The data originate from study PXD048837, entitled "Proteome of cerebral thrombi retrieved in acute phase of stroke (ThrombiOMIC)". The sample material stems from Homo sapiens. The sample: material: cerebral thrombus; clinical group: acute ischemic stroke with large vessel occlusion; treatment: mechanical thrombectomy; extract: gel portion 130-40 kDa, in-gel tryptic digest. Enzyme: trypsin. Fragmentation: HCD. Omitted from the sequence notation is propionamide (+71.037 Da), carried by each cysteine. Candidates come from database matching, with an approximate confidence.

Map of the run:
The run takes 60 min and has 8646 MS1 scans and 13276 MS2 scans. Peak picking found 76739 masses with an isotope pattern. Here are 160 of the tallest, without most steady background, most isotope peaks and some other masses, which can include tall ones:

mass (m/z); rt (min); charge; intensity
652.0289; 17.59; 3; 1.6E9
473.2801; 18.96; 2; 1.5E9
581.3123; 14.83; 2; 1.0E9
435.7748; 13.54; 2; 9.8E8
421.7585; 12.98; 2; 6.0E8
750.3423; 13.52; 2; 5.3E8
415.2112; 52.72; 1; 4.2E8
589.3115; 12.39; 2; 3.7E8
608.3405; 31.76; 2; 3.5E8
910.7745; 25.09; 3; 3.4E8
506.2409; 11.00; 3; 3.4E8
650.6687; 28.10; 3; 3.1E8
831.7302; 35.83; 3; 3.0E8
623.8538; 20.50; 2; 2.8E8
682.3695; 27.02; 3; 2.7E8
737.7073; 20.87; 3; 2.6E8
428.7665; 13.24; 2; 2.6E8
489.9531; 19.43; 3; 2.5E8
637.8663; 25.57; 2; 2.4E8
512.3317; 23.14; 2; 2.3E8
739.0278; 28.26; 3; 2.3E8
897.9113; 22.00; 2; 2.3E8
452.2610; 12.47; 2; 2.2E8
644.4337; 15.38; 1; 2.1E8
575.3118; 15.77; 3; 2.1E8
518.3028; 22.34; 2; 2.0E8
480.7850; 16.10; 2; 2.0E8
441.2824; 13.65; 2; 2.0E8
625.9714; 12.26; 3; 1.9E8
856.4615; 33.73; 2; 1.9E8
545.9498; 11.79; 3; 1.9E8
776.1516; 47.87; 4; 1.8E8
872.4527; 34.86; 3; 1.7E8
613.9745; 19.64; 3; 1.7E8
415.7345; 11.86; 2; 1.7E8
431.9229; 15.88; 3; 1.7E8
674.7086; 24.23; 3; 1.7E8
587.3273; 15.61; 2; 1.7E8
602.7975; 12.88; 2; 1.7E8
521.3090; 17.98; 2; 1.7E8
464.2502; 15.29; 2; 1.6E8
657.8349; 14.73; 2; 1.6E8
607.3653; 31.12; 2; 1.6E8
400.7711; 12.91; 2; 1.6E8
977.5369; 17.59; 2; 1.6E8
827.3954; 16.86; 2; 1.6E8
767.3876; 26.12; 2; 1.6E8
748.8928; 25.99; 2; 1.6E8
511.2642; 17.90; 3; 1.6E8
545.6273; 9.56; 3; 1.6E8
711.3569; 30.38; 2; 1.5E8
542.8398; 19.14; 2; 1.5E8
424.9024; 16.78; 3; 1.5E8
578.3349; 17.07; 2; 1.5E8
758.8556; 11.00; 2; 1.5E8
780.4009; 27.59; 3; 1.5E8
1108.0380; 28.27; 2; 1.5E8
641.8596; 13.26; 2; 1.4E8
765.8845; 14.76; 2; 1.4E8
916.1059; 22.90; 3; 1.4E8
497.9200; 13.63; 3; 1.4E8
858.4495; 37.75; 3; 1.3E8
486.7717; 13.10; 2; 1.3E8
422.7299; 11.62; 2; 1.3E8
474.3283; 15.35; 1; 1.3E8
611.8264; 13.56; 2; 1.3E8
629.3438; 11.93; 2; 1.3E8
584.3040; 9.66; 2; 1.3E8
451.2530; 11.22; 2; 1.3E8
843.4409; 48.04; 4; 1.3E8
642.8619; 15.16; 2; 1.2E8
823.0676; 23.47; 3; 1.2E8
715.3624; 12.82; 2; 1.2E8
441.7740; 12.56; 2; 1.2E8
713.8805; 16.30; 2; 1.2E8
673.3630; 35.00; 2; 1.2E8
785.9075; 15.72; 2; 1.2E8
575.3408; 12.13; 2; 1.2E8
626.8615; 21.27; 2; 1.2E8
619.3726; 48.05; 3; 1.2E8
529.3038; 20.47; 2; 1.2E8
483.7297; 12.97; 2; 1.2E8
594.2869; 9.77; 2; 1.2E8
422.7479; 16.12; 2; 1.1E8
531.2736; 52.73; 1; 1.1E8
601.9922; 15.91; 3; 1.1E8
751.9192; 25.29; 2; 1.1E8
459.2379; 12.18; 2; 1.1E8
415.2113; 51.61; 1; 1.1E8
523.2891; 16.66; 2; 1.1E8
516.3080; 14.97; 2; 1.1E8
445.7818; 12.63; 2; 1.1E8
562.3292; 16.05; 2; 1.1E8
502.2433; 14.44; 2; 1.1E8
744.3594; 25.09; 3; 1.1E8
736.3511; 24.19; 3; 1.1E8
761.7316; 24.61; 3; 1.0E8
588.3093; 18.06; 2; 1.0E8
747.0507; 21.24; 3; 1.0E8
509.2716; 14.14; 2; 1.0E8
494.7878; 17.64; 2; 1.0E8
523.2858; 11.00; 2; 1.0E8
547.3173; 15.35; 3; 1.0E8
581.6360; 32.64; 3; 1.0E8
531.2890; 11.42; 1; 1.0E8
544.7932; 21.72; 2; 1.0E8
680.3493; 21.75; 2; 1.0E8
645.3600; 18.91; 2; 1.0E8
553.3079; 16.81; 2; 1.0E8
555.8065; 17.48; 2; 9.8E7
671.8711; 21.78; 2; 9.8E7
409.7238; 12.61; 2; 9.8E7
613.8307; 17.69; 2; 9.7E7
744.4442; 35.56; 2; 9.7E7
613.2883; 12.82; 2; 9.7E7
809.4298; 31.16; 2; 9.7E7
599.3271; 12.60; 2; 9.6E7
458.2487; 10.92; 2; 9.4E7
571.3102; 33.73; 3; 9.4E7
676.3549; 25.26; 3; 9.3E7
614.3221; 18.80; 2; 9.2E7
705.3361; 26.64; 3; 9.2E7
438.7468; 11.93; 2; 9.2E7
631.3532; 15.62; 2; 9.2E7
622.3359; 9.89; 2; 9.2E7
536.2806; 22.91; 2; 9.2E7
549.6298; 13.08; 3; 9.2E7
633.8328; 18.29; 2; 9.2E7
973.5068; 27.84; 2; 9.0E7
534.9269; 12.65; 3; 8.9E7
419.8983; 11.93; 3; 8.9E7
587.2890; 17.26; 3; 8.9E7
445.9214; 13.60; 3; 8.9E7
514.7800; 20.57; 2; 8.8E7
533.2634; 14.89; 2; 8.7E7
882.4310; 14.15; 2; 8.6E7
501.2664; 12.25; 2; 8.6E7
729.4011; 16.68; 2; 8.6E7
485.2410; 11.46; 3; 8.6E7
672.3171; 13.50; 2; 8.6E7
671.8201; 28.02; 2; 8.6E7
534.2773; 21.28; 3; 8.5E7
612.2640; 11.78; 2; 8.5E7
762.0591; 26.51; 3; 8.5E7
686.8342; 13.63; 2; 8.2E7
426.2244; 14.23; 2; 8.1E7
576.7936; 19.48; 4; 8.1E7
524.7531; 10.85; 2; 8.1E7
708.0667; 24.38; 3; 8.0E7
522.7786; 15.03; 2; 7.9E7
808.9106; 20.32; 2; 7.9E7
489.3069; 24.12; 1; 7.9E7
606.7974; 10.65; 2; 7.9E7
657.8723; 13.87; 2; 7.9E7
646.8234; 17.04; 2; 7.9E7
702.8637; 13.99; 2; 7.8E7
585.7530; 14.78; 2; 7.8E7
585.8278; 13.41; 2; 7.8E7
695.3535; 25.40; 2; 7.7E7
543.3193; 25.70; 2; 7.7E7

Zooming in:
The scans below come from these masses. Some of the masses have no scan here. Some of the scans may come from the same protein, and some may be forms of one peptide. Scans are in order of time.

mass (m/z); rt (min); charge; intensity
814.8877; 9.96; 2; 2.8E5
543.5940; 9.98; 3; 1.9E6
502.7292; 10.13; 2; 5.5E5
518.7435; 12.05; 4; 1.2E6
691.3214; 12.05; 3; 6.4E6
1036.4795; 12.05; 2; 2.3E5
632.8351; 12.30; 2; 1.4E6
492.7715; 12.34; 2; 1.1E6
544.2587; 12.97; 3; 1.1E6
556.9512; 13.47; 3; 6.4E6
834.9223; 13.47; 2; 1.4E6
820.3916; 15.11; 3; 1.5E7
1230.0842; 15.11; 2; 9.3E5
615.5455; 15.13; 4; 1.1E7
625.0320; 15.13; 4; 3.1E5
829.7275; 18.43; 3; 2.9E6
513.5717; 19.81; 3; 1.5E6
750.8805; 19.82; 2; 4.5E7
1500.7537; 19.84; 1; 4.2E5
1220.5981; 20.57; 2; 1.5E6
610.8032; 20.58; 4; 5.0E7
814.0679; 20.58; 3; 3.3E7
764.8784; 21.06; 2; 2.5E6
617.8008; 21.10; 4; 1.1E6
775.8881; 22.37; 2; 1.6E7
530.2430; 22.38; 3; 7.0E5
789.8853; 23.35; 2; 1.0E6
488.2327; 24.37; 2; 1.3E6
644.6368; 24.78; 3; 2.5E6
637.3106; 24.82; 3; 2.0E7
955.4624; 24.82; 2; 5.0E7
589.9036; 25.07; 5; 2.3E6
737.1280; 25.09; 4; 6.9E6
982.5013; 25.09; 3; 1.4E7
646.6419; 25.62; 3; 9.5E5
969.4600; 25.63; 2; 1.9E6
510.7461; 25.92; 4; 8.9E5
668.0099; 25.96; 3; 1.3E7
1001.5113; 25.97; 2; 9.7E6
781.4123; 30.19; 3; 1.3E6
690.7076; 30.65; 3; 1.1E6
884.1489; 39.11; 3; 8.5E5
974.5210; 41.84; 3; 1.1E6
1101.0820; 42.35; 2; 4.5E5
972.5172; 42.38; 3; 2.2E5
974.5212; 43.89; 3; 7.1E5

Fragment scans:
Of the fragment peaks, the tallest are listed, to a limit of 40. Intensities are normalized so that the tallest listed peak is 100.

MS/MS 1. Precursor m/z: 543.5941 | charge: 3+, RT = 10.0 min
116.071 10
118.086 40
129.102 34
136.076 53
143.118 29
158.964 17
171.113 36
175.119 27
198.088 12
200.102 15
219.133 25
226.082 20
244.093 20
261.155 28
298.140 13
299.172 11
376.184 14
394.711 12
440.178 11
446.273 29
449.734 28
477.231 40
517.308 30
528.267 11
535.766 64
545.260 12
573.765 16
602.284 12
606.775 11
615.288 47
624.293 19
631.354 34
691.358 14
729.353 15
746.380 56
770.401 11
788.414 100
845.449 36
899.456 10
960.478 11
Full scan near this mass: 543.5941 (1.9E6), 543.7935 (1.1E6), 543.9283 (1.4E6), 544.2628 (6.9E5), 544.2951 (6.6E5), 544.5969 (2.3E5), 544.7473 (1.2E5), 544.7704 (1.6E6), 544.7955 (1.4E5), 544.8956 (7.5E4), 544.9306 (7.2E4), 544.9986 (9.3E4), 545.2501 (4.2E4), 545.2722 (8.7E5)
Interpreted peaks: 118.086 y(1), 219.133 y(2), 545.260 b(9)(2+), 573.765 b(10)(2+), 624.293 b(11)(2+), 615.288 b(11)-H2O(2+), 136.076 immonium Y
Proposed peptide: KTHIQDNHDGTYTV 0.90
From: Filamin-A (FLNA, P21333)

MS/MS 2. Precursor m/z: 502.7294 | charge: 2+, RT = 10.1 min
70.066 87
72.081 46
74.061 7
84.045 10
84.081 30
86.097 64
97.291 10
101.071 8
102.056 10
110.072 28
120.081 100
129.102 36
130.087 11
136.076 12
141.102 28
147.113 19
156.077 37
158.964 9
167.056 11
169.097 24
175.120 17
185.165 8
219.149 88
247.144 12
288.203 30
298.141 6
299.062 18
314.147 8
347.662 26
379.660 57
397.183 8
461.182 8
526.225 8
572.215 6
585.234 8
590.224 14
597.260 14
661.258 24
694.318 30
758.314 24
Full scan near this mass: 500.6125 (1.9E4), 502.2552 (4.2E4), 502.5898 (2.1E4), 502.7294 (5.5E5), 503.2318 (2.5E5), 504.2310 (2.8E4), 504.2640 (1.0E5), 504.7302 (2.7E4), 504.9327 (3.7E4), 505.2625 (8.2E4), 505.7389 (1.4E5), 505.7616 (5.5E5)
Interpreted peaks: 156.077 y(1), 314.147 y(3), 461.182 y(4), 590.224 y(5), 661.258 y(6), 758.314 y(7), 379.660 y(7)(2+), 247.144 b(2), 397.183 y(4)-CH4SO, 526.225 y(5)-CH4SO, 572.215 y(5)-H2O, 597.260 y(6)-CH4SO, 694.318 y(7)-CH4SO, 347.662 y(7)-CH4SO(2+), 219.149 a(2), 141.102 int. PA-CO, 169.097 int. PA, 298.141 int. PAE, 70.066 immonium P, 72.081 immonium V, 74.061 immonium T, 84.045 immonium E-H2O, 102.056 immonium E, 110.072 immonium H, 120.081 immonium F
Proposed peptide: FVPAEM(+15.99)GTH 0.99
From: Filamin-A (FLNA, P21333)

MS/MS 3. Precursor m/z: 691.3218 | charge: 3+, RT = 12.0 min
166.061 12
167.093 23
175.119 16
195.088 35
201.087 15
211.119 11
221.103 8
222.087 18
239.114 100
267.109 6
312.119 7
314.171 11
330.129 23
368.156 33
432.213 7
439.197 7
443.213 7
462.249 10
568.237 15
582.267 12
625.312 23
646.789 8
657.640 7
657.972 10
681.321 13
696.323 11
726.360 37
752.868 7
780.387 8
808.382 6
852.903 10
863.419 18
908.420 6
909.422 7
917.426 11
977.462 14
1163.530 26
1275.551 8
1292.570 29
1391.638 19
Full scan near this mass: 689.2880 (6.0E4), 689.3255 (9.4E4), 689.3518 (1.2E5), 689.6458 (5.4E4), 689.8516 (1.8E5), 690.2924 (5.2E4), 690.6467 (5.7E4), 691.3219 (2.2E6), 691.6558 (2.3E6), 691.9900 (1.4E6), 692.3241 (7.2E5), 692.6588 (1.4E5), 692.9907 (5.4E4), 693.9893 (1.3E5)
Interpreted peaks: 175.119 y(1), 462.249 y(3), 625.312 y(4), 726.360 y(5), 863.419 y(6), 432.213 y(6)(2+), 977.462 y(7), 1163.530 y(9), 582.267 y(9)(2+), 1292.570 y(10), 646.789 y(10)(2+), 1391.638 y(11), 696.323 y(11)(2+), 752.868 y(12)(2+), 852.903 y(14)(2+), 917.426 y(15)(2+), 657.640 y(16)(3+), 239.114 b(2), 368.156 b(3), 439.197 b(4), 568.237 b(5), 681.321 b(6), 780.387 b(7), 1275.551 y(10)-NH3, 808.382 y(13)-H2O(2+), 908.420 y(15)-H2O(2+), 221.103 b(2)-H2O, 211.119 a(2), 201.087 int. EA, 267.109 int. HE, 312.119 int. EAE-H2O, 314.171 int. AEI, 330.129 int. EAE, 443.213 int. EAEI, 657.972 y(16)(3+) 13C
Proposed peptide: THEAEIVEGENHTYCIR 0.99
From: Filamin-A (FLNA, P21333)

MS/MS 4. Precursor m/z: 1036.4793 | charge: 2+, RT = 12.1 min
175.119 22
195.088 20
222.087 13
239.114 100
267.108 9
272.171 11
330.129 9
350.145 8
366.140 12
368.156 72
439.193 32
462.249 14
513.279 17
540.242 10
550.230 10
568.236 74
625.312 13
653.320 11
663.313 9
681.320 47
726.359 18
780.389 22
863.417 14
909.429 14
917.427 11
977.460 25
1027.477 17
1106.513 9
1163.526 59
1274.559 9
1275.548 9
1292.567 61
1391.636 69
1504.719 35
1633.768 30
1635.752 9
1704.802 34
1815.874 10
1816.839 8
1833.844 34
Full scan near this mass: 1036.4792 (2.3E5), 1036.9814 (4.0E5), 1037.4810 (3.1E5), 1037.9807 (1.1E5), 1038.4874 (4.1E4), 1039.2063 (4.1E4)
Same neutral mass as scan 3, in a different charge state and at about the same time. Shared peaks include scan 3's y(4), y(5), y(6), y(7), y(9), y(10), y(11) and y(15)(2+).
Interpreted peaks: 175.119 y(1), 462.249 y(3), 625.312 y(4), 726.359 y(5), 863.417 y(6), 977.460 y(7), 1106.513 y(8), 1163.526 y(9), 1292.567 y(10), 1391.636 y(11), 1504.719 y(12), 1633.768 y(13), 1704.802 y(14), 1833.844 y(15), 917.427 y(15)(2+), 239.114 b(2), 368.156 b(3), 439.193 b(4), 568.236 b(5), 681.320 b(6), 780.389 b(7), 909.429 b(8), 1274.559 y(10)-H2O, 1275.548 y(10)-NH3, 350.145 b(3)-H2O, 550.230 b(5)-H2O, 663.313 b(6)-H2O, 540.242 a(5), 653.320 a(6), 1027.477 prec-H2O(2+), 267.108 int. HE, 330.129 int. EAE
Proposed peptide: THEAEIVEGENHTYCIR 0.99
From: Filamin-A (FLNA, P21333)

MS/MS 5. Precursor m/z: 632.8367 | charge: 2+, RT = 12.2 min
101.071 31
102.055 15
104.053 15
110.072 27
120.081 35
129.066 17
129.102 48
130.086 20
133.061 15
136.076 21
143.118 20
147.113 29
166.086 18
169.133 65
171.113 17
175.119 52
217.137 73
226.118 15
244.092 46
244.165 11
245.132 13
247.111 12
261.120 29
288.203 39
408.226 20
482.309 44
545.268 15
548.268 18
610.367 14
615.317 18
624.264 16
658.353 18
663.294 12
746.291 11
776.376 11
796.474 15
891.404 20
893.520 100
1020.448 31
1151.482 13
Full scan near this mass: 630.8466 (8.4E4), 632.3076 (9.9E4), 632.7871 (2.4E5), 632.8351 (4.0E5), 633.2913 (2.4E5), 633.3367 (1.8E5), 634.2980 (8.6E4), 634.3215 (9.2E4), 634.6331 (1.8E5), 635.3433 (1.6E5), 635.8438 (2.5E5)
Interpreted peaks: 175.119 y(1), 288.203 y(2), 482.309 y(4), 610.367 y(5), 796.474 y(7), 893.520 y(8), 129.066 b(2), 244.092 b(3), 101.071 a(2)
Proposed peptide: AGDQPSVQPPLR 0.99
From: Filamin-A (FLNA, P21333)

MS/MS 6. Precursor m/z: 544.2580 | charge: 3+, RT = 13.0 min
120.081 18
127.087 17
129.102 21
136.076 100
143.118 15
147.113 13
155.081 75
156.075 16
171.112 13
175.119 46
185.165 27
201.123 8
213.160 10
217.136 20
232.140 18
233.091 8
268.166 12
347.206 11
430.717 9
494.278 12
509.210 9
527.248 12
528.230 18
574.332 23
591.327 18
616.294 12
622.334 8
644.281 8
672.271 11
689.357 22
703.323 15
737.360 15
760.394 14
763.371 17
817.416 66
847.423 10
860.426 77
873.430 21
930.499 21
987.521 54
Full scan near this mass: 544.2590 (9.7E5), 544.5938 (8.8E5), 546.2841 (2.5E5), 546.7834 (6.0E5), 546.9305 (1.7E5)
Interpreted peaks: 175.119 y(1), 347.206 y(3), 494.278 y(4), 591.327 y(5), 763.371 y(7), 860.426 y(8), 430.717 y(8)(2+), 672.271 b(5), 644.281 a(5), 509.210 int. NEQH, 120.081 immonium F, 136.076 immonium Y
Proposed peptide: YNEQHVPGS(+27.99)PFTAR 0.90
From: Filamin-A (FLNA, P21333)

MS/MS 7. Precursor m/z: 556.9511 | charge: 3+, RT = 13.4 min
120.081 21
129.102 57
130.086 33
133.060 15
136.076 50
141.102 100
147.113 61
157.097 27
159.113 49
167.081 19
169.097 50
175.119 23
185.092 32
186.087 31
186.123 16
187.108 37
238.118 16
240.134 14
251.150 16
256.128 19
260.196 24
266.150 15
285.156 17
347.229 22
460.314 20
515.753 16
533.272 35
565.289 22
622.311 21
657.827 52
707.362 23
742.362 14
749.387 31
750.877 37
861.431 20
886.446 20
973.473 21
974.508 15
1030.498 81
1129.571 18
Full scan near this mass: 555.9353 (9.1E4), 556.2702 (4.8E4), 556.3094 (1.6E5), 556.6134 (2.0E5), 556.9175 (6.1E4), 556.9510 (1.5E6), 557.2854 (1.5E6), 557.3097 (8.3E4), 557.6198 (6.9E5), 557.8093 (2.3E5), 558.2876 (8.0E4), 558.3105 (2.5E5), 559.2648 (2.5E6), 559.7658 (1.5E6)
Interpreted peaks: 147.113 y(1), 260.196 y(2), 347.229 y(3), 460.314 y(4), 749.387 y(6), 886.446 y(7), 973.473 y(8), 1030.498 y(9), 515.753 y(9)(2+), 1129.571 y(10), 565.289 y(10)(2+), 622.311 y(11)(2+), 657.827 y(12)(2+), 707.362 y(13)(2+), 750.877 y(14)(2+), 533.272 y(15)(3+), 169.097 b(2), 256.128 b(3), 129.102 y(1)-H2O, 130.086 y(1)-NH3, 742.362 y(14)-NH3(2+), 238.118 b(3)-H2O, 141.102 a(2), 157.097 int. VG, 159.113 int. SV-CO, 167.081 int. PS-H2O, 185.092 int. PS, 186.087 int. AN, 187.108 int. SV, 285.156 int. VAN
Proposed peptide: APSVANVGSHCDLSLK 0.99
From: Filamin-A (FLNA, P21333)

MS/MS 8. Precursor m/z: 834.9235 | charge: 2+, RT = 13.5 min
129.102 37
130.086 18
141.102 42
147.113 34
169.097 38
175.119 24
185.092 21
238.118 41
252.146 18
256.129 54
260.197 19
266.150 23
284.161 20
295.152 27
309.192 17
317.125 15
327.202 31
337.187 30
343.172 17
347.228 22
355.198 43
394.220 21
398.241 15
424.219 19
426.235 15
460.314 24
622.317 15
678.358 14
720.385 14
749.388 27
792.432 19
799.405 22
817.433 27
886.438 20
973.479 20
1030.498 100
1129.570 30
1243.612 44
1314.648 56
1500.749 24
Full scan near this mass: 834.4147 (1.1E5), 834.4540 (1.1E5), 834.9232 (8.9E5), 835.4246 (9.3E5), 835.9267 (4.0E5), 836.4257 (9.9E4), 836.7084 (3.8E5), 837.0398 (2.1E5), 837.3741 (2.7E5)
The same neutral mass as scan 7, in a different charge state and at about the same time. Recurring here: scan 7's y(2), y(3), y(4), y(6), y(7), y(8), y(9) and y(10).
Interpreted peaks: 147.113 y(1), 260.197 y(2), 347.228 y(3), 460.314 y(4), 749.388 y(6), 886.438 y(7), 973.479 y(8), 1030.498 y(9), 1129.570 y(10), 1243.612 y(11), 1314.648 y(12), 1500.749 y(14), 799.405 y(15)(2+), 169.097 b(2), 256.129 b(3), 355.198 b(4), 426.235 b(5), 129.102 y(1)-H2O, 130.086 y(1)-NH3, 238.118 b(3)-H2O, 337.187 b(4)-H2O, 678.358 b(8)-H2O, 141.102 a(2), 327.202 a(4), 398.241 a(5), 185.092 int. PS, 266.150 int. PSV-H2O, 284.161 int. PSV
Proposed peptide: APSVANVGSHCDLSLK 0.99
From: Filamin-A (FLNA, P21333)

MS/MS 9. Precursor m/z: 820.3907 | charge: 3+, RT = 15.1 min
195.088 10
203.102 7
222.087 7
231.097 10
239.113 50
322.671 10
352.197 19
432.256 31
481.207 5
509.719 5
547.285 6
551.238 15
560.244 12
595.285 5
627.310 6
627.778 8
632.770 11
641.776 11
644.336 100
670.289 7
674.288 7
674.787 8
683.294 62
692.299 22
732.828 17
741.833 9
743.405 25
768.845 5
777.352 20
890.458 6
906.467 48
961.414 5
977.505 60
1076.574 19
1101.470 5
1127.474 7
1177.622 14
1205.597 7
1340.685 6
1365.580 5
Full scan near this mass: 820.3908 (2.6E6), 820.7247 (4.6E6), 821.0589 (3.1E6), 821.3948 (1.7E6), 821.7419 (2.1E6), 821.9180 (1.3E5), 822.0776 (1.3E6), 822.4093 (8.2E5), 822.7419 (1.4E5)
Interpreted peaks: 432.256 y(4), 547.285 y(5), 644.336 y(6), 322.671 y(6)(2+), 743.405 y(7), 906.467 y(8), 977.505 y(9), 1076.574 y(10), 1177.622 y(11), 1340.685 y(12), 239.113 b(2), 352.197 b(3), 595.285 b(5), 961.414 b(8), 481.207 b(8)(2+), 509.719 b(9)(2+), 560.244 b(10)(2+), 641.776 b(11)(2+), 692.299 b(12)(2+), 741.833 b(13)(2+), 777.352 b(14)(2+), 627.310 y(6)-NH3, 1101.470 b(10)-H2O, 551.238 b(10)-H2O(2+), 632.770 b(11)-H2O(2+), 1365.580 b(12)-H2O, 683.294 b(12)-H2O(2+), 732.828 b(13)-H2O(2+), 768.845 b(14)-NH3(2+)
Proposed peptide: THIQDNHDGTYTVAYVPDVTGR 0.99
From: Filamin-A (FLNA, P21333)

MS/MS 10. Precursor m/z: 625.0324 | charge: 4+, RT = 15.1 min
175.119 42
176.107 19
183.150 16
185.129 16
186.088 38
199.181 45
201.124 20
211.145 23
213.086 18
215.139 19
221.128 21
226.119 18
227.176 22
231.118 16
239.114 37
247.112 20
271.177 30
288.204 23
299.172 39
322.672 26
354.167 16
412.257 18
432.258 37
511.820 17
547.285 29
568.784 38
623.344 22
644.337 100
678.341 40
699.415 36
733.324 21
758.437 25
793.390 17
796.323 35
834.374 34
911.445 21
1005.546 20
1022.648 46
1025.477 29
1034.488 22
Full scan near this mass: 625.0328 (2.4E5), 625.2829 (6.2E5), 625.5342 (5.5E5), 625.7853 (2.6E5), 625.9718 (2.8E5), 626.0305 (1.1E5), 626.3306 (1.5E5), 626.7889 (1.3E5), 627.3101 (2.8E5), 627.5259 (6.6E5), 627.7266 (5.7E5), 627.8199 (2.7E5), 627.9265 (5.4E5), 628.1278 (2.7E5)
Interpreted peaks: 175.119 y(1), 432.258 y(4), 547.285 y(5), 644.337 y(6), 322.672 y(6)(2+), 239.114 b(2), 796.323 b(14)(2+)
Proposed peptide: THIQDNHDGTYTVAYVPDVTGR and a calcium ion in place of two protons (+37.947 Da), position not fixed by the fragments 0.40
From: Filamin-A (FLNA, P21333), if the peptide is right

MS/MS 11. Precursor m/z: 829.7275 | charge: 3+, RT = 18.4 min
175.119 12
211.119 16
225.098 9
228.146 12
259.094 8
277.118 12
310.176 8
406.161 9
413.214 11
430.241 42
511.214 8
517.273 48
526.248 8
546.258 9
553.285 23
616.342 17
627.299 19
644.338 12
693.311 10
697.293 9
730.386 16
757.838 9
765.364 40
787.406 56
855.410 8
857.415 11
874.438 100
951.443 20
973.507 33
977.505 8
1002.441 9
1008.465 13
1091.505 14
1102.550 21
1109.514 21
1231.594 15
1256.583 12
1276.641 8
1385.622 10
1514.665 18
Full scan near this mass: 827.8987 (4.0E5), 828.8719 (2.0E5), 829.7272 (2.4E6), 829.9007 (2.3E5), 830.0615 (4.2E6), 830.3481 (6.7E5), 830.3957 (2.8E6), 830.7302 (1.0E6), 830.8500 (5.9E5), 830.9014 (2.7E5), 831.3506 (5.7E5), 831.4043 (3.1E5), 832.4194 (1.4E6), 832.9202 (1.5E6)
Interpreted peaks: no assignments
Proposed peptide: no reliable match

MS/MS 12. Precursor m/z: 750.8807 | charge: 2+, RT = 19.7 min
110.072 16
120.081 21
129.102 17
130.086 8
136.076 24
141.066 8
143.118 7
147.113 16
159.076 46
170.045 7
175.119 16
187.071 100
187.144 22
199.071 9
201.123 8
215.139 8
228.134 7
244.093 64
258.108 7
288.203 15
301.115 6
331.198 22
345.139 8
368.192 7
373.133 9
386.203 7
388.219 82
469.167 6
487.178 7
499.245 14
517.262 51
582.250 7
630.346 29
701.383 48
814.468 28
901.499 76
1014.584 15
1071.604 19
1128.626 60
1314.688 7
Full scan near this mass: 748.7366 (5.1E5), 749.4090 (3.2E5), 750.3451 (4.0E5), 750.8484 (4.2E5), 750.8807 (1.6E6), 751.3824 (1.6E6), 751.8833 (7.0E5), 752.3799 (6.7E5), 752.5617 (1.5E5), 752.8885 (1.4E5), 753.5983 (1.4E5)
Interpreted peaks: 147.113 y(1), 331.198 y(3), 388.219 y(4), 517.262 y(5), 630.346 y(6), 701.383 y(7), 814.468 y(8), 901.499 y(9), 1014.584 y(10), 1071.604 y(11), 1128.626 y(12), 1314.688 y(14), 187.071 b(2), 244.093 b(3), 373.133 b(4), 487.178 b(6), 129.102 y(1)-H2O, 130.086 y(1)-NH3, 469.167 b(6)-H2O, 582.250 b(7)-H2O, 159.076 a(2), 345.139 a(4), 201.123 int. LS, 228.134 int. GGL, 258.108 int. AGE, 301.115 int. GEGG
Proposed peptide: DAGEGGLSLAIEGPSK 0.99
From: Filamin-A (FLNA, P21333)

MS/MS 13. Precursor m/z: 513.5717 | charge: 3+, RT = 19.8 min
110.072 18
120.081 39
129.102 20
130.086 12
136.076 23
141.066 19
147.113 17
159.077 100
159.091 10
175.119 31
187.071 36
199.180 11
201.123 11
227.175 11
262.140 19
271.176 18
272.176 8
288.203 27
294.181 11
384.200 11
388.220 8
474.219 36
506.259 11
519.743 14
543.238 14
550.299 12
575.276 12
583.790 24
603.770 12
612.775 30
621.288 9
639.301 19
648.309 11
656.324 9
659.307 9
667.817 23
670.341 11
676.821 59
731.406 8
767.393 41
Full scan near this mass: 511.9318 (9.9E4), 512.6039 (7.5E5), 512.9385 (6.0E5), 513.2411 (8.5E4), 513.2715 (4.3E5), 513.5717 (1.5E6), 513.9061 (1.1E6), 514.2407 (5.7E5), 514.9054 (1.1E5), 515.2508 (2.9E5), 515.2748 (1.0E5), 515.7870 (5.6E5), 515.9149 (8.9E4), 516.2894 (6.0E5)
Interpreted peaks: 147.113 y(1), 388.220 y(4), 583.790 y(12)(2+), 648.309 y(13)(2+), 676.821 y(14)(2+), 187.071 b(2), 129.102 y(1)-H2O, 130.086 y(1)-NH3, 575.276 y(12)-NH3(2+), 639.301 y(13)-H2O(2+), 667.817 y(14)-H2O(2+), 159.077 a(2)
Proposed peptide: DAGEGGLSLAIEGPSK and a calcium ion in place of two protons (+37.947 Da), position not fixed by the fragments 0.40
From: Filamin-A (FLNA, P21333), if the peptide is right

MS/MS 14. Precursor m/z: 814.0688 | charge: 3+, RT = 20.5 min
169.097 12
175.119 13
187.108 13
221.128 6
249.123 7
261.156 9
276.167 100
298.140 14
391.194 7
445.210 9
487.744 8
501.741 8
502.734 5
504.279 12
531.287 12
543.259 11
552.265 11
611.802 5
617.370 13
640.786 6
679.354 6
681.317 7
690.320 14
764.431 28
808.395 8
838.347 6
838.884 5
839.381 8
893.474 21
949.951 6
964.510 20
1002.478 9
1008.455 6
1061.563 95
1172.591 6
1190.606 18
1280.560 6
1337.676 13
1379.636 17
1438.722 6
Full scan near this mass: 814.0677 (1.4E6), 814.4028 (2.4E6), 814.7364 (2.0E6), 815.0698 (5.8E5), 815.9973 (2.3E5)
Interpreted peaks: 175.119 y(1), 276.167 y(2), 391.194 y(3), 504.279 y(4), 764.431 y(6), 893.474 y(7), 964.510 y(8), 1061.563 y(9), 531.287 y(9)(2+), 1190.606 y(10), 1337.676 y(11), 1438.722 y(12), 949.951 y(16)(2+), 187.108 b(2), 679.354 b(7), 808.395 b(8), 1002.478 b(10), 501.741 b(10)(2+), 552.265 b(11)(2+), 1379.636 b(13), 690.320 b(13)(2+), 838.884 b(16)(2+), 1172.591 y(10)-H2O, 169.097 b(2)-H2O, 543.259 b(11)-H2O(2+), 681.317 b(13)-H2O(2+), 221.128 int. TF-CO, 249.123 int. TF, 298.140 int. EPA, 445.210 int. FEPA, 839.381 b(16)(2+) 13C
Proposed peptide: VSGQGLHEGHTFEPAEFIIDTR 0.99
From: Filamin-A (FLNA, P21333)

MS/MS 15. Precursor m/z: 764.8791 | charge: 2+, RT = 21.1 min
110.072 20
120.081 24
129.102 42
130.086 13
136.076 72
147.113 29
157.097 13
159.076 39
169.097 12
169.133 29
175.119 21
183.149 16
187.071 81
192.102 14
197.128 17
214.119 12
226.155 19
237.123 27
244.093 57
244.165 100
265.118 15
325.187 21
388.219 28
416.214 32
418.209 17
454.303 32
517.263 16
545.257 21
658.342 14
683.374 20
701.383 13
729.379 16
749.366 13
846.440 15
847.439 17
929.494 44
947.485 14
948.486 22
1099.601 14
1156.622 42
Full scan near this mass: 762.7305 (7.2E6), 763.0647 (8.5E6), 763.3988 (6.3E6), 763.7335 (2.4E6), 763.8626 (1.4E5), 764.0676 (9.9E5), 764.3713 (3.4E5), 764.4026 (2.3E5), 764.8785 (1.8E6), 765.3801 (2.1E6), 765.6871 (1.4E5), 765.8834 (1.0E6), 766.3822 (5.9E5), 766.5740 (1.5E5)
Compared with scan 12, the neutral mass is about 28.00 Da heavier. The peaks in common include that scan's b(2), b(3) and y(1). Shifted by that mass: scan 12's y(4) to 416.214, y(5) to 545.257, y(6) to 658.342, y(7) to 729.379, y(9) to 929.494.
Interpreted peaks: 147.113 y(1), 416.214 y(4), 545.257 y(5), 658.342 y(6), 729.379 y(7), 929.494 y(9), 1099.601 y(11), 1156.622 y(12), 187.071 b(2), 244.093 b(3), 129.102 y(1)-H2O, 130.086 y(1)-NH3, 159.076 a(2)
Proposed peptide: DAGEGGLSLAIEGPS(+27.99)K 0.80
From: Filamin-A (FLNA, P21333), if the peptide is right

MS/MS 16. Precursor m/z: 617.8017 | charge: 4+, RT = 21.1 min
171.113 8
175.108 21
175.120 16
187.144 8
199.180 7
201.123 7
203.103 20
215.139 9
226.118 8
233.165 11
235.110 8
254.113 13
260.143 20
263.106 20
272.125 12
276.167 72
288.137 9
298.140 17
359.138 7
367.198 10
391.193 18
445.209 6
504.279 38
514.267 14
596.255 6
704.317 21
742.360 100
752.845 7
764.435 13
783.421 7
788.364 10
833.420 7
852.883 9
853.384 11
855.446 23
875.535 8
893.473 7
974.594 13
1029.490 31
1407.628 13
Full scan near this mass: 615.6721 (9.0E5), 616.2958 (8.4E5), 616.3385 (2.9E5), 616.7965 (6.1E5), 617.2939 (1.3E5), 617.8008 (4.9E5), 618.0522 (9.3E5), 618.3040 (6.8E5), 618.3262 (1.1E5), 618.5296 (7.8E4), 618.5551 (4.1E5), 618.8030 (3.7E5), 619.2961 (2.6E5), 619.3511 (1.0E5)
Interpreted peaks: 175.120 y(1), 276.167 y(2), 391.193 y(3), 504.279 y(4), 764.435 y(6), 893.473 y(7), 272.125 b(3), 1407.628 b(13), 704.317 b(13)(2+), 752.845 b(14)(2+), 788.364 b(15)(2+), 852.883 b(16)(2+), 254.113 b(3)-H2O, 298.140 int. EPA, 445.209 int. FEPA, 853.384 b(16)(2+) 13C
Proposed peptide: (+27.99)-VSGQGLHEGHTFEPAEFIIDTR 0.20; VS(+27.99)GQGLHEGHTFEPAEFIIDTR 0.15
The doubt is over which residue is modified.
From: Filamin-A (FLNA, P21333), if the peptide is right

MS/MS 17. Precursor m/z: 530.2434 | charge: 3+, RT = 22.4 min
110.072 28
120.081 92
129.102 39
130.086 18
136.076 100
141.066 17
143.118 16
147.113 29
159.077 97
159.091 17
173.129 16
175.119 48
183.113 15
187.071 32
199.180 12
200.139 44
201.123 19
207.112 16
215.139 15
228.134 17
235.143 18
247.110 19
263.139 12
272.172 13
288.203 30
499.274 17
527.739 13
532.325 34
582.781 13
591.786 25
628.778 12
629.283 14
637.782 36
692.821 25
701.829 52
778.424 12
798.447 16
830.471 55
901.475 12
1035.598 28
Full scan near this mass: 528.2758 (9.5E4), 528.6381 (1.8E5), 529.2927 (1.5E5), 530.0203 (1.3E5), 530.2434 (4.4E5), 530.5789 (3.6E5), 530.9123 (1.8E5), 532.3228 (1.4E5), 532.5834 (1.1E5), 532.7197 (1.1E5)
Interpreted peaks: no assignments
Proposed peptide: unassigned

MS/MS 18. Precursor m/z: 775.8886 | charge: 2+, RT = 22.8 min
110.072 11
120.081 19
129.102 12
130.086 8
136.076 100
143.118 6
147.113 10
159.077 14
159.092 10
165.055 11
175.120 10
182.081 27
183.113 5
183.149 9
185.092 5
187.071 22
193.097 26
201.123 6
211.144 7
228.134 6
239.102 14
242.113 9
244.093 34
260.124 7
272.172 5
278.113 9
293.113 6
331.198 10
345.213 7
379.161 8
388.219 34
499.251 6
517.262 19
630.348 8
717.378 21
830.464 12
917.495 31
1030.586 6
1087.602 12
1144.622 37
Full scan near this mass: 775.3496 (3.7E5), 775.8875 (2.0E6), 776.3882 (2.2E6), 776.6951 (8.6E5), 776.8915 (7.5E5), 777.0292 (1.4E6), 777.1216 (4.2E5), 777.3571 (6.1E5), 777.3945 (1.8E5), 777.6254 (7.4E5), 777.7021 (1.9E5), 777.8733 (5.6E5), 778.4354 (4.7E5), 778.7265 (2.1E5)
Interpreted peaks: 147.113 y(1), 331.198 y(3), 388.219 y(4), 517.262 y(5), 630.348 y(6), 717.378 y(7), 830.464 y(8), 917.495 y(9), 1030.586 y(10), 1087.602 y(11), 1144.622 y(12), 187.071 b(2), 244.093 b(3), 129.102 y(1)-H2O, 130.086 y(1)-NH3, 499.251 y(5)-H2O, 159.077 a(2), 183.113 int. LS-H2O, 185.092 int. PS, 201.123 int. LS, 228.134 int. GGL, 242.113 int. GPS, 278.113 int. GYG, 136.076 immonium Y
Proposed peptide: DAGYGGLSLSIEGPSK 0.99
From: Filamin-A (FLNA, P21333)

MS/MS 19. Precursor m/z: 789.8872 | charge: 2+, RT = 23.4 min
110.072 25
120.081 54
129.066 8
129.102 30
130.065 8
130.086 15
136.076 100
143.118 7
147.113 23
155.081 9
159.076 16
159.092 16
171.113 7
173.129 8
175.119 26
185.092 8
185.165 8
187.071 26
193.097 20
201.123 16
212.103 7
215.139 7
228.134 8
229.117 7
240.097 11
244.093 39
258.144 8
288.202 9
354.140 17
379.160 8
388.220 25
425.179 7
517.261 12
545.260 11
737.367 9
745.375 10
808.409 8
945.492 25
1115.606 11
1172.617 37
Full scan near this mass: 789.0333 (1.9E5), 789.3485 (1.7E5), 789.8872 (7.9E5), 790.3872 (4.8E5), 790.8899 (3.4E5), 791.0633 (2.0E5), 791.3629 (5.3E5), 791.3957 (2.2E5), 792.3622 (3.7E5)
Relative to scan 18, the neutral mass is about 28.00 Da heavier. Shared peaks include scan 18's b(2), b(3), y(1), y(4) and y(5). Moved by the same mass: that scan's y(7) to 745.375, y(9) to 945.492, y(11) to 1115.606, y(12) to 1172.617.
Interpreted peaks: 147.113 y(1), 388.220 y(4), 517.261 y(5), 745.375 y(7), 945.492 y(9), 1115.606 y(11), 1172.617 y(12), 187.071 b(2), 244.093 b(3), 129.102 y(1)-H2O, 130.086 y(1)-NH3, 159.076 a(2), 129.066 int. AG, 143.118 int. GL-CO, 155.081 int. GP, 171.113 int. GL, 173.129 int. LS-CO, 185.092 int. PS, 201.123 int. LS, 228.134 int. GGL, 229.117 int. LS(+27.99), 258.144 int. GLS, 136.076 immonium Y
Proposed peptide: DAGYGGLSLS(+27.99)IEGPSK 0.85
From: Filamin-A (FLNA, P21333)

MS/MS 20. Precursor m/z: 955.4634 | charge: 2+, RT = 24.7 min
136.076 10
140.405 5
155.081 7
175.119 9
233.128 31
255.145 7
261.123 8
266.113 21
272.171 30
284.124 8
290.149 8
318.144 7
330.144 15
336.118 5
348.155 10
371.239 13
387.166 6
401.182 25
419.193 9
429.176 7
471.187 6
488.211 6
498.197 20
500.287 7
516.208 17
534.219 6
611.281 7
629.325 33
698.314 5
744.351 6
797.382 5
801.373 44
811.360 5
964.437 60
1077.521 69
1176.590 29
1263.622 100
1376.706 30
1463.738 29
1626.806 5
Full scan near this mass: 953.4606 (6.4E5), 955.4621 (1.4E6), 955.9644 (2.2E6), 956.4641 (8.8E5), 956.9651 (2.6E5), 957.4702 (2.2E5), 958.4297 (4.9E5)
Interpreted peaks: 175.119 y(1), 272.171 y(2), 371.239 y(3), 500.287 y(4), 629.325 y(5), 744.351 y(6), 801.373 y(7), 964.437 y(8), 1077.521 y(9), 1176.590 y(10), 1263.622 y(11), 1376.706 y(12), 1463.738 y(13), 1626.806 y(14), 284.124 b(3), 534.219 b(5), 255.145 y(2)-NH3, 266.113 b(3)-H2O, 429.176 b(4)-H2O, 516.208 b(5)-H2O, 155.081 int. GP, 233.128 int. PY-CO, 261.123 int. PY, 318.144 int. GPY, 330.144 int. PYS-H2O, 336.118 int. YGD, 348.155 int. PYS, 136.076 immonium Y
Proposed peptide: EGPYSISVLYGDEEVPR 0.99
From: Filamin-A (FLNA, P21333)

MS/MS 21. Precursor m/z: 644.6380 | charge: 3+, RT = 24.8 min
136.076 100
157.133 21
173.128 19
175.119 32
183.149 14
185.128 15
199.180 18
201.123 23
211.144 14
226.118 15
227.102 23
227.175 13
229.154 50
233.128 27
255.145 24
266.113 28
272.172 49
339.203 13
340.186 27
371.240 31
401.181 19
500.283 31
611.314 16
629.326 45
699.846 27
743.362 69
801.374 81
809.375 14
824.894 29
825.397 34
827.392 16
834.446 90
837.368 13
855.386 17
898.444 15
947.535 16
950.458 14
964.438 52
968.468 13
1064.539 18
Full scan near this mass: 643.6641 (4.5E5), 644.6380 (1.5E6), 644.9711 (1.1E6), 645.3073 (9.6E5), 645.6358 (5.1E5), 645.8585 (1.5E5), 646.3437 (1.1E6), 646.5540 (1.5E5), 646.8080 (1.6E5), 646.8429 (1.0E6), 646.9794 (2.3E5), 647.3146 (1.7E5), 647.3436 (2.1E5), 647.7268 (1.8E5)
Interpreted peaks: no assignments
Proposed peptide: unknown

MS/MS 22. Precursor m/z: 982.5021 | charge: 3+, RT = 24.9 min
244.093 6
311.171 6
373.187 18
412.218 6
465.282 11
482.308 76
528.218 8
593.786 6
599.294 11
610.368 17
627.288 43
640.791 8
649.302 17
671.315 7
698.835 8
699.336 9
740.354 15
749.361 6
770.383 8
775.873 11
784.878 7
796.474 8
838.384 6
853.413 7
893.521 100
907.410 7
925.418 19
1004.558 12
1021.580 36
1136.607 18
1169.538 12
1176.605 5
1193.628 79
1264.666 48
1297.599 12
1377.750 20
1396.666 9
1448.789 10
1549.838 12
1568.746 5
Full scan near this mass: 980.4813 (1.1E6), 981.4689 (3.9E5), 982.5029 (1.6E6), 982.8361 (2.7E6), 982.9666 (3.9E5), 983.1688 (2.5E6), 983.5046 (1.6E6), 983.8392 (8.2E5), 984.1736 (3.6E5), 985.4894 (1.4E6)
Against scan 5, this peptide measures about 1680.83 Da heavier. The peaks in common include scan 5's y(4), y(5), y(7) and y(8).
Interpreted peaks: 482.308 y(4), 610.368 y(5), 796.474 y(7), 893.521 y(8), 1021.580 y(9), 1136.607 y(10), 1193.628 y(11), 1264.666 y(12), 1377.750 y(13), 1448.789 y(14), 1549.838 y(15), 528.218 b(5), 627.288 b(6), 838.384 b(8), 925.418 b(9), 1169.538 b(11), 1297.599 b(12), 649.302 b(12)(2+), 1396.666 b(13), 698.835 b(13)(2+), 749.361 b(14)(2+), 1568.746 b(15), 784.878 b(15)(2+), 465.282 y(4)-NH3, 1004.558 y(9)-NH3, 1176.605 y(11)-NH3, 907.410 b(9)-H2O, 640.791 b(12)-NH3(2+), 740.354 b(14)-H2O(2+), 775.873 b(15)-H2O(2+), 599.294 a(6), 244.093 int. DQ, 311.171 int. VPN, 373.187 int. PFQ, 412.218 int. QPSV, 671.315 int. PNSPFQ, 699.336 b(13)(2+) 13C
Proposed peptide: FGGEHVPNSPFQVTALAGDQPSVQPPLR 0.99
From: Filamin-A (FLNA, P21333)

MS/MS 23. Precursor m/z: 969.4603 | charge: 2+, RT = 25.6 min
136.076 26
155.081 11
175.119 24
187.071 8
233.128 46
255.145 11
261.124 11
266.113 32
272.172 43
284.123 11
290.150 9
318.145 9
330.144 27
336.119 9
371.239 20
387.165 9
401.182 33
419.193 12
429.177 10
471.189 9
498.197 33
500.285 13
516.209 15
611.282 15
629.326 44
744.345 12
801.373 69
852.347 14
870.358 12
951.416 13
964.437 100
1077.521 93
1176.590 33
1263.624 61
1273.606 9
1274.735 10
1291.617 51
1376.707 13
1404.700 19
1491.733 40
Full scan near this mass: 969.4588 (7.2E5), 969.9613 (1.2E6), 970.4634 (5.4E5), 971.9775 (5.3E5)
Against scan 20, the neutral mass is about 27.99 Da heavier. Recurring here: scan 20's y(3), y(4), y(5), y(6), y(7), y(8), y(9) and y(10). Shifted by that mass: scan 20's y(11) to 1291.617, y(12) to 1404.700, y(13) to 1491.733.
Interpreted peaks: 175.119 y(1), 272.172 y(2), 371.239 y(3), 500.285 y(4), 629.326 y(5), 744.345 y(6), 801.373 y(7), 964.437 y(8), 1077.521 y(9), 1176.590 y(10), 1291.617 y(11), 1404.700 y(12), 1491.733 y(13), 187.071 b(2), 284.123 b(3), 255.145 y(2)-NH3, 1273.606 y(11)-H2O, 266.113 b(3)-H2O, 429.177 b(4)-H2O, 516.209 b(5)-H2O, 155.081 int. GP, 233.128 int. PY-CO, 261.124 int. PY, 318.145 int. GPY, 336.119 int. YGD, 136.076 immonium Y
Proposed peptide: EGPYSIS(+27.99)VLYGDEEVPR 0.90
From: Filamin-A (FLNA, P21333)

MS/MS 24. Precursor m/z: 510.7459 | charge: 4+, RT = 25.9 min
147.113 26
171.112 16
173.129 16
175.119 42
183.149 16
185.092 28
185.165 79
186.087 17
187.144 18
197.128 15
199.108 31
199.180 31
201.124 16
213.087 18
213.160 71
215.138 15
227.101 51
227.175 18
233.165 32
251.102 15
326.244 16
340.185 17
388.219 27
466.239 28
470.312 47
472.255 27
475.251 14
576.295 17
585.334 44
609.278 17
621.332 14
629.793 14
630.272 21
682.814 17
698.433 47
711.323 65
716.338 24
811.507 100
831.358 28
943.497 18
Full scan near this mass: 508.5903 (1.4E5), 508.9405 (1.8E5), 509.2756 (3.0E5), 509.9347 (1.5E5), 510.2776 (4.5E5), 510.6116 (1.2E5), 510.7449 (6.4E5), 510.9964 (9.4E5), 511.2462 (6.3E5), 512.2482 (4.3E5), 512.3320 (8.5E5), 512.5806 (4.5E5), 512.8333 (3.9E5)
Interpreted peaks: 147.113 y(1), 388.219 y(4), 475.251 y(5), 576.295 y(6), 630.272 y(12)(2+), 340.185 b(3), 183.149 a(2)
Proposed peptide: IPEISIQDMTAQVTSPSGK, carrying a calcium ion in place of two protons (+37.947 Da) at an undetermined site 0.40
From: Filamin-A (FLNA, P21333), if the peptide is right

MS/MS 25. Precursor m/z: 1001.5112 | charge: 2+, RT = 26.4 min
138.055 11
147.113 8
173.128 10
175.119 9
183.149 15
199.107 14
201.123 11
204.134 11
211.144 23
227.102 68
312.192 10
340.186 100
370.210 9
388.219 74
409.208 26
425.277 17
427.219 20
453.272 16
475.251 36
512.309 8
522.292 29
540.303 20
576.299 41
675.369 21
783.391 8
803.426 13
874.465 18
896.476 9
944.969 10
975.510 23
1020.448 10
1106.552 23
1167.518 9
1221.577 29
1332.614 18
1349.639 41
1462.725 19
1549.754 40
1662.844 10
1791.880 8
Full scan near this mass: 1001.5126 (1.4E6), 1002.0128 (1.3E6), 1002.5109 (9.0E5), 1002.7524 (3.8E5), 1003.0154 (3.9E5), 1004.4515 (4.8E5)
Interpreted peaks: 147.113 y(1), 204.134 y(2), 388.219 y(4), 475.251 y(5), 576.299 y(6), 675.369 y(7), 803.426 y(8), 874.465 y(9), 975.510 y(10), 1106.552 y(11), 1221.577 y(12), 1349.639 y(13), 1462.725 y(14), 1549.754 y(15), 1662.844 y(16), 1791.880 y(17), 944.969 y(18)(2+), 211.144 b(2), 340.186 b(3), 453.272 b(4), 540.303 b(5), 896.476 b(8), 370.210 y(4)-H2O, 1332.614 y(13)-NH3, 522.292 b(5)-H2O, 183.149 a(2), 312.192 a(3), 425.277 a(4), 512.309 a(5), 173.128 int. IS-CO, 199.107 int. PE-CO, 201.123 int. IS, 227.102 int. PE, 427.219 int. PEIS
Proposed peptide: IPEISIQDMTAQVTSPSGK 0.99
From: Filamin-A (FLNA, P21333)

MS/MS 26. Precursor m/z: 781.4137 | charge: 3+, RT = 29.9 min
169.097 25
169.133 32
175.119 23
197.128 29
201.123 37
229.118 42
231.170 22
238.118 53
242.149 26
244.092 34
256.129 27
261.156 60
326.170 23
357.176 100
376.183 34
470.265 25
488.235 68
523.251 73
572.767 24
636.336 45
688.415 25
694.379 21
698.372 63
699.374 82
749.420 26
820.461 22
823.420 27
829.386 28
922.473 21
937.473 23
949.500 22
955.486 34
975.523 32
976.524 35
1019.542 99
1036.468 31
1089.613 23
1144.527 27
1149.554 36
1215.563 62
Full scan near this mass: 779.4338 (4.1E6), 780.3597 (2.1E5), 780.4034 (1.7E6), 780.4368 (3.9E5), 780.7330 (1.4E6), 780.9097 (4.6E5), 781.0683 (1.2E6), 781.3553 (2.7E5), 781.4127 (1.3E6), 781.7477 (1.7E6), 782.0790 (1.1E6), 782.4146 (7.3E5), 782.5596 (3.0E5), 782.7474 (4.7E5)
Interpreted peaks: 694.379 y(6), 823.420 y(7), 1019.542 y(9), 955.486 b(11), 201.123 y(2)-NH3, 937.473 b(11)-H2O
Proposed peptide: ASGPGLNTTGVPASLPVEFTIDAK 0.60
From: Filamin-A (FLNA, P21333), if the peptide is right

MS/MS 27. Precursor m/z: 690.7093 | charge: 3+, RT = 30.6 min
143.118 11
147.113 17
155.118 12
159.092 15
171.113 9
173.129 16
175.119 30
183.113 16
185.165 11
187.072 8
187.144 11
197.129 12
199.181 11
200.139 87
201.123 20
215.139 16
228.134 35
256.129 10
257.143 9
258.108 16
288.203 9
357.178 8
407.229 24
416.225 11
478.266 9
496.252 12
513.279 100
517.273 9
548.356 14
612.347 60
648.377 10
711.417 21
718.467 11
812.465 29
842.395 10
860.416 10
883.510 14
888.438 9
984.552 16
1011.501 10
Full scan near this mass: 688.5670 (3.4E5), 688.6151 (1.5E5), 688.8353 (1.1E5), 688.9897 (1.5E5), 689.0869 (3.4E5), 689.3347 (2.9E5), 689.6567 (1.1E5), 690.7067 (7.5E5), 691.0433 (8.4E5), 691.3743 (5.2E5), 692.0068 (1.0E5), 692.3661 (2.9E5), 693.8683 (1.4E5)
Interpreted peaks: 175.119 y(1), 416.225 y(4), 513.279 y(5), 257.143 y(5)(2+), 612.347 y(6), 711.417 y(7), 812.465 y(8), 984.552 y(10), 228.134 b(2), 496.252 y(5)-NH3, 842.395 b(8)-H2O, 200.139 a(2), 173.129 int. IS-CO, 183.113 int. IS-H2O, 187.144 int. LT-CO, 197.129 int. VP, 201.123 int. IS, 215.139 int. LT
Proposed peptide: NISETDLSLLTATVVPPSGR 0.98
From: Filamin-A (FLNA, P21333)

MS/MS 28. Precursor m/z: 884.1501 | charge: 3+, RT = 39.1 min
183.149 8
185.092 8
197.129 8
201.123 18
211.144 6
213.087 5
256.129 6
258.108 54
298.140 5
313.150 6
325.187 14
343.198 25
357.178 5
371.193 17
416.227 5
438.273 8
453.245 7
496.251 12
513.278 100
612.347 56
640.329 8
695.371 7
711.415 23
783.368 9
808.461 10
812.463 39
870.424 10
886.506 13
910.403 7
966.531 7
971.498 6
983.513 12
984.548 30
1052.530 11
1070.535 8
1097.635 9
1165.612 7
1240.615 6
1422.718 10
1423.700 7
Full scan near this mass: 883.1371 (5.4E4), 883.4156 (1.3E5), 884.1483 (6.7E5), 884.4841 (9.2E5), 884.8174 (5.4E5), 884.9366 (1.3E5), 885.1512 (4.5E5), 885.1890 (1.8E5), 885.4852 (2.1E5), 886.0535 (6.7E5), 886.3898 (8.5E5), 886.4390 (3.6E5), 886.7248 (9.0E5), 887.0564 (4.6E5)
Compared with scan 27, the neutral mass is about 580.32 Da heavier. Shared peaks include that scan's y(4), y(5), y(6), y(7), y(8) and y(10). Shifted by that mass: that scan's b(2) to 808.461 (b(8) here).
Interpreted peaks: 416.227 y(4), 513.278 y(5), 612.347 y(6), 711.415 y(7), 812.463 y(8), 984.548 y(10), 1097.635 y(11), 258.108 b(3), 371.193 b(4), 695.371 b(7), 808.461 b(8), 1240.615 b(12), 496.251 y(5)-NH3, 966.531 y(10)-H2O, 1422.718 b(14)-H2O, 1423.700 b(14)-NH3, 343.198 a(4), 183.149 int. IP-CO, 185.092 int. PS, 197.129 int. VP, 201.123 int. IS, 211.144 int. IP, 325.187 int. PIN, 438.273 int. IPIN
Proposed peptide: AADIPINISETDLSLLTATVVPPSGR 0.90
From: Filamin-A (FLNA, P21333)

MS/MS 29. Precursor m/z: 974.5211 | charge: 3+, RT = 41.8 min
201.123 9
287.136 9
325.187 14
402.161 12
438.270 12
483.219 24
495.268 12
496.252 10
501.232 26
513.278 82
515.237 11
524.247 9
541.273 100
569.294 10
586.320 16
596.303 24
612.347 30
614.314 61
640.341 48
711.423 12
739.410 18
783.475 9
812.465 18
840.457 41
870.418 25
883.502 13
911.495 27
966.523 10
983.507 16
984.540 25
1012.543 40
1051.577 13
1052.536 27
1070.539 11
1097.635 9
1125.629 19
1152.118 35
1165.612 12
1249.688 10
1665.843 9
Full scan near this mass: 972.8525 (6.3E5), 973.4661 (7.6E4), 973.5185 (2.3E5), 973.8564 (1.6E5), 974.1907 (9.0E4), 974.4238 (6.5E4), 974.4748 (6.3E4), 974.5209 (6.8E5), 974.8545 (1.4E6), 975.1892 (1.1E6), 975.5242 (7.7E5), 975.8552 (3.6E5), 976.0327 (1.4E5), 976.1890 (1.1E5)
Interpreted peaks: 541.273 y(5), 640.341 y(6), 739.410 y(7), 840.457 y(8), 911.495 y(9), 1012.543 y(10), 1125.629 y(11), 501.232 b(6), 614.314 b(7), 1051.577 b(11), 524.247 y(5)-NH3, 483.219 b(6)-H2O, 596.303 b(7)-H2O, 1665.843 b(17)-H2O, 586.320 a(7), 201.123 int. IS, 287.136 int. GSAA, 325.187 int. PIN, 438.270 int. IPIN
Proposed peptide: VGSAADIPINISETDLSLLTATVVPPS(+27.99)GR 0.25; VGSAADIPINISETDLSLLTAT(+27.99)VVPPSGR 0.10
The doubt is over which residue is modified.
From: Filamin-A (FLNA, P21333), if the peptide is right

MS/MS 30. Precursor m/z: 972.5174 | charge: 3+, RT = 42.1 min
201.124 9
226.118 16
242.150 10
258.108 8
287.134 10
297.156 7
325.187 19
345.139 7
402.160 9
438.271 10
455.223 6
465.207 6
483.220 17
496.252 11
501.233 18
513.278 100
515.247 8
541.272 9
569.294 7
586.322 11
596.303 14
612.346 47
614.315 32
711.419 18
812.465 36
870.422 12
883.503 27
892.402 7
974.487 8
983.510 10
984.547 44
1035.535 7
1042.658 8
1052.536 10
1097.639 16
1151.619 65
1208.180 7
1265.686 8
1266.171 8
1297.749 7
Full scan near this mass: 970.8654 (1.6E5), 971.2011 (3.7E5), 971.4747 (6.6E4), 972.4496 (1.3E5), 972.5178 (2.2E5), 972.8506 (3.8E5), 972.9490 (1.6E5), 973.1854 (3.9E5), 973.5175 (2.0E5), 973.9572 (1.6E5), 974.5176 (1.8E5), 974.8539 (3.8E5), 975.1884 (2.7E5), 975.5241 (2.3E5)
Interpreted peaks: 513.278 y(5), 612.346 y(6), 711.419 y(7), 812.465 y(8), 883.503 y(9), 984.547 y(10), 1097.639 y(11), 1297.749 y(13), 1151.619 y(22)(2+), 1208.180 y(23)(2+), 1265.686 y(24)(2+), 501.233 b(6), 614.315 b(7), 496.252 y(5)-NH3, 226.118 b(3)-H2O, 297.156 b(4)-H2O, 483.220 b(6)-H2O, 596.303 b(7)-H2O, 586.322 a(7), 201.124 int. IS, 258.108 int. AAD, 287.134 int. GSAA, 325.187 int. PIN, 345.139 int. SAAD, 438.271 int. IPIN
Proposed peptide: VGSAADIPINISETDLSLLTATVVPPSGR + a sodium ion in place of a proton (+21.982 Da) (site open) 0.40
From: Filamin-A (FLNA, P21333), if the peptide is right

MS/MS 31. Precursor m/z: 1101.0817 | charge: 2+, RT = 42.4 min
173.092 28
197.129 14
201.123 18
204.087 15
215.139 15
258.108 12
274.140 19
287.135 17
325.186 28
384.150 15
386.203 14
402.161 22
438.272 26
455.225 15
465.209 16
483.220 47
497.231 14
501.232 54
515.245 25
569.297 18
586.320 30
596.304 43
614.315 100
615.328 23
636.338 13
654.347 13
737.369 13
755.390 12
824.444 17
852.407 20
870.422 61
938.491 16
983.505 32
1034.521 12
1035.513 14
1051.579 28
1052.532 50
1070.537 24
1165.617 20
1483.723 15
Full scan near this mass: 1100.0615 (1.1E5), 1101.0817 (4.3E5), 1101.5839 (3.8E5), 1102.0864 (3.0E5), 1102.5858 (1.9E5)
Interpreted peaks: 386.203 b(5), 501.232 b(6), 614.315 b(7), 824.444 b(9), 938.491 b(10), 1051.579 b(11), 1483.723 b(15), 173.092 y(2)-H2O, 274.140 y(3)-H2O, 483.220 b(6)-H2O, 596.304 b(7)-H2O, 586.320 a(7), 258.108 int. AAD, 287.135 int. GSAA, 325.186 int. PIN, 438.272 int. IPIN, 654.347 int. PINISE
Proposed peptide: VGSAADIPINISETDLSLLTAT 0.90
From: Filamin-A (FLNA, P21333)

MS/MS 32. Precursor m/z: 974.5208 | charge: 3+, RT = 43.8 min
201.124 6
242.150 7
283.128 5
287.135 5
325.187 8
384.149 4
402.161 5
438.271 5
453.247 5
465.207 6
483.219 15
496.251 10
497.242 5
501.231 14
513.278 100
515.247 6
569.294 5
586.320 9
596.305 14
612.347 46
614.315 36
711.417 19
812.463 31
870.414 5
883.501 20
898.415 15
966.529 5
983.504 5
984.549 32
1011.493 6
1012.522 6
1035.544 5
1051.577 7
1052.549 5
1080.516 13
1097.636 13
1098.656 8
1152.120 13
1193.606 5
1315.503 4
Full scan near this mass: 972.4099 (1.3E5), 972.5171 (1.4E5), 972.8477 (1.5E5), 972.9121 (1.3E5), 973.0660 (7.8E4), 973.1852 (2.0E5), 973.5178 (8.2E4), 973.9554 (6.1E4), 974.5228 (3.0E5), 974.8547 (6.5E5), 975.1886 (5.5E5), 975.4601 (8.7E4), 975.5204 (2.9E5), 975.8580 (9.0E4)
Interpreted peaks: no assignments
Proposed peptide: unknown

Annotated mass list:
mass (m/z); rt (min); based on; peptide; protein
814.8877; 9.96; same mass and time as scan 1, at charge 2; KTHIQDNHDGTYTV; FLNA
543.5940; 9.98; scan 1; KTHIQDNHDGTYTV; FLNA
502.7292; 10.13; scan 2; FVPAEM(+15.99)GTH; FLNA
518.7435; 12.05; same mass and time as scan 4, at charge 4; THEAEIVEGENHTYCIR; FLNA
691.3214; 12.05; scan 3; THEAEIVEGENHTYCIR; FLNA
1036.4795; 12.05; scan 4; THEAEIVEGENHTYCIR; FLNA
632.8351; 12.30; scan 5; AGDQPSVQPPLR; FLNA
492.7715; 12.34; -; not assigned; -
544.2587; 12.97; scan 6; YNEQHVPGS(+27.99)PFTAR; FLNA
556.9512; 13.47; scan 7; APSVANVGSHCDLSLK; FLNA
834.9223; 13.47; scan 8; APSVANVGSHCDLSLK; FLNA
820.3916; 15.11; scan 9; THIQDNHDGTYTVAYVPDVTGR; FLNA
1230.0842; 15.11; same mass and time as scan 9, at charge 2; THIQDNHDGTYTVAYVPDVTGR; FLNA
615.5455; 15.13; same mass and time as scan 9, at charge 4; THIQDNHDGTYTVAYVPDVTGR; FLNA
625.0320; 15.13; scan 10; THIQDNHDGTYTVAYVPDVTGR and a calcium ion in place of two protons (+37.947 Da), position not fixed by the fragments (only a guess); FLNA, if the peptide is right
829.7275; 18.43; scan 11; not assigned; -
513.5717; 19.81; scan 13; DAGEGGLSLAIEGPSK + a calcium ion in place of two protons (+37.947 Da) (site open) (only a guess); FLNA, if the peptide is right
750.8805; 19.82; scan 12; DAGEGGLSLAIEGPSK; FLNA
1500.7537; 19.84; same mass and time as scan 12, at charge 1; DAGEGGLSLAIEGPSK; FLNA
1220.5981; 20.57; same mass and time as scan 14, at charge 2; VSGQGLHEGHTFEPAEFIIDTR; FLNA
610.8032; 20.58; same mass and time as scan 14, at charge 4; VSGQGLHEGHTFEPAEFIIDTR; FLNA
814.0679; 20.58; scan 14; VSGQGLHEGHTFEPAEFIIDTR; FLNA
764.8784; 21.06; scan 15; DAGEGGLSLAIEGPS(+27.99)K (uncertain); FLNA, if the peptide is right
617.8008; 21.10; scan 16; (+27.99)-VSGQGLHEGHTFEPAEFIIDTR (only a guess); FLNA, if the peptide is right
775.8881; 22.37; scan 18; DAGYGGLSLSIEGPSK; FLNA
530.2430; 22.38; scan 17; not assigned; -
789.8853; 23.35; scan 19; DAGYGGLSLS(+27.99)IEGPSK; FLNA
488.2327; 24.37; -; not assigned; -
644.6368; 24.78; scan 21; not assigned; -
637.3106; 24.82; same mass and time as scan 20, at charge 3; EGPYSISVLYGDEEVPR; FLNA
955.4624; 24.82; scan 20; EGPYSISVLYGDEEVPR; FLNA
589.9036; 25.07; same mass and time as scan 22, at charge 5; FGGEHVPNSPFQVTALAGDQPSVQPPLR; FLNA
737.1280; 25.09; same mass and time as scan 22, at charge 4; FGGEHVPNSPFQVTALAGDQPSVQPPLR; FLNA
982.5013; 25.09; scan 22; FGGEHVPNSPFQVTALAGDQPSVQPPLR; FLNA
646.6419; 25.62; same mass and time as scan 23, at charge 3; EGPYSIS(+27.99)VLYGDEEVPR; FLNA
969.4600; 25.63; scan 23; EGPYSIS(+27.99)VLYGDEEVPR; FLNA
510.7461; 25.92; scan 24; IPEISIQDMTAQVTSPSGK with a calcium ion in place of two protons (+37.947 Da); the site is not settled (only a guess); FLNA, if the peptide is right
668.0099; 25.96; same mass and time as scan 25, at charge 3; IPEISIQDMTAQVTSPSGK; FLNA
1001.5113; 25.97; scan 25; IPEISIQDMTAQVTSPSGK; FLNA
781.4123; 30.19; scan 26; ASGPGLNTTGVPASLPVEFTIDAK (uncertain); FLNA, if the peptide is right
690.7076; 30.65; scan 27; NISETDLSLLTATVVPPSGR; FLNA
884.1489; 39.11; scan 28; AADIPINISETDLSLLTATVVPPSGR; FLNA
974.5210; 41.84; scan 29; VGSAADIPINISETDLSLLTATVVPPS(+27.99)GR (only a guess); FLNA, if the peptide is right
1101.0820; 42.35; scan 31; VGSAADIPINISETDLSLLTAT; FLNA
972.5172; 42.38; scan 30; VGSAADIPINISETDLSLLTATVVPPSGR + a sodium ion in place of a proton (+21.982 Da) (site open) (only a guess); FLNA, if the peptide is right
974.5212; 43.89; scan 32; not assigned; -

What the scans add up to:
- Scans 1, 2, 3, 4, 5, 6, 7, 8, 9, 12, 14, 18, 19, 20, 22, 23, 25, 27, 28 and 31: 16 peptides of Filamin-A (FLNA, P21333). These scans cover residues 1516-1532, 1593-1615, 1726-1753, 1892-1907, 1938-1951, 1965-1993, 2052-2089 and 2150-2210 of its 2647 residues. Scans 10, 13, 15, 16, 24, 26, 29 and 30 may belong here too.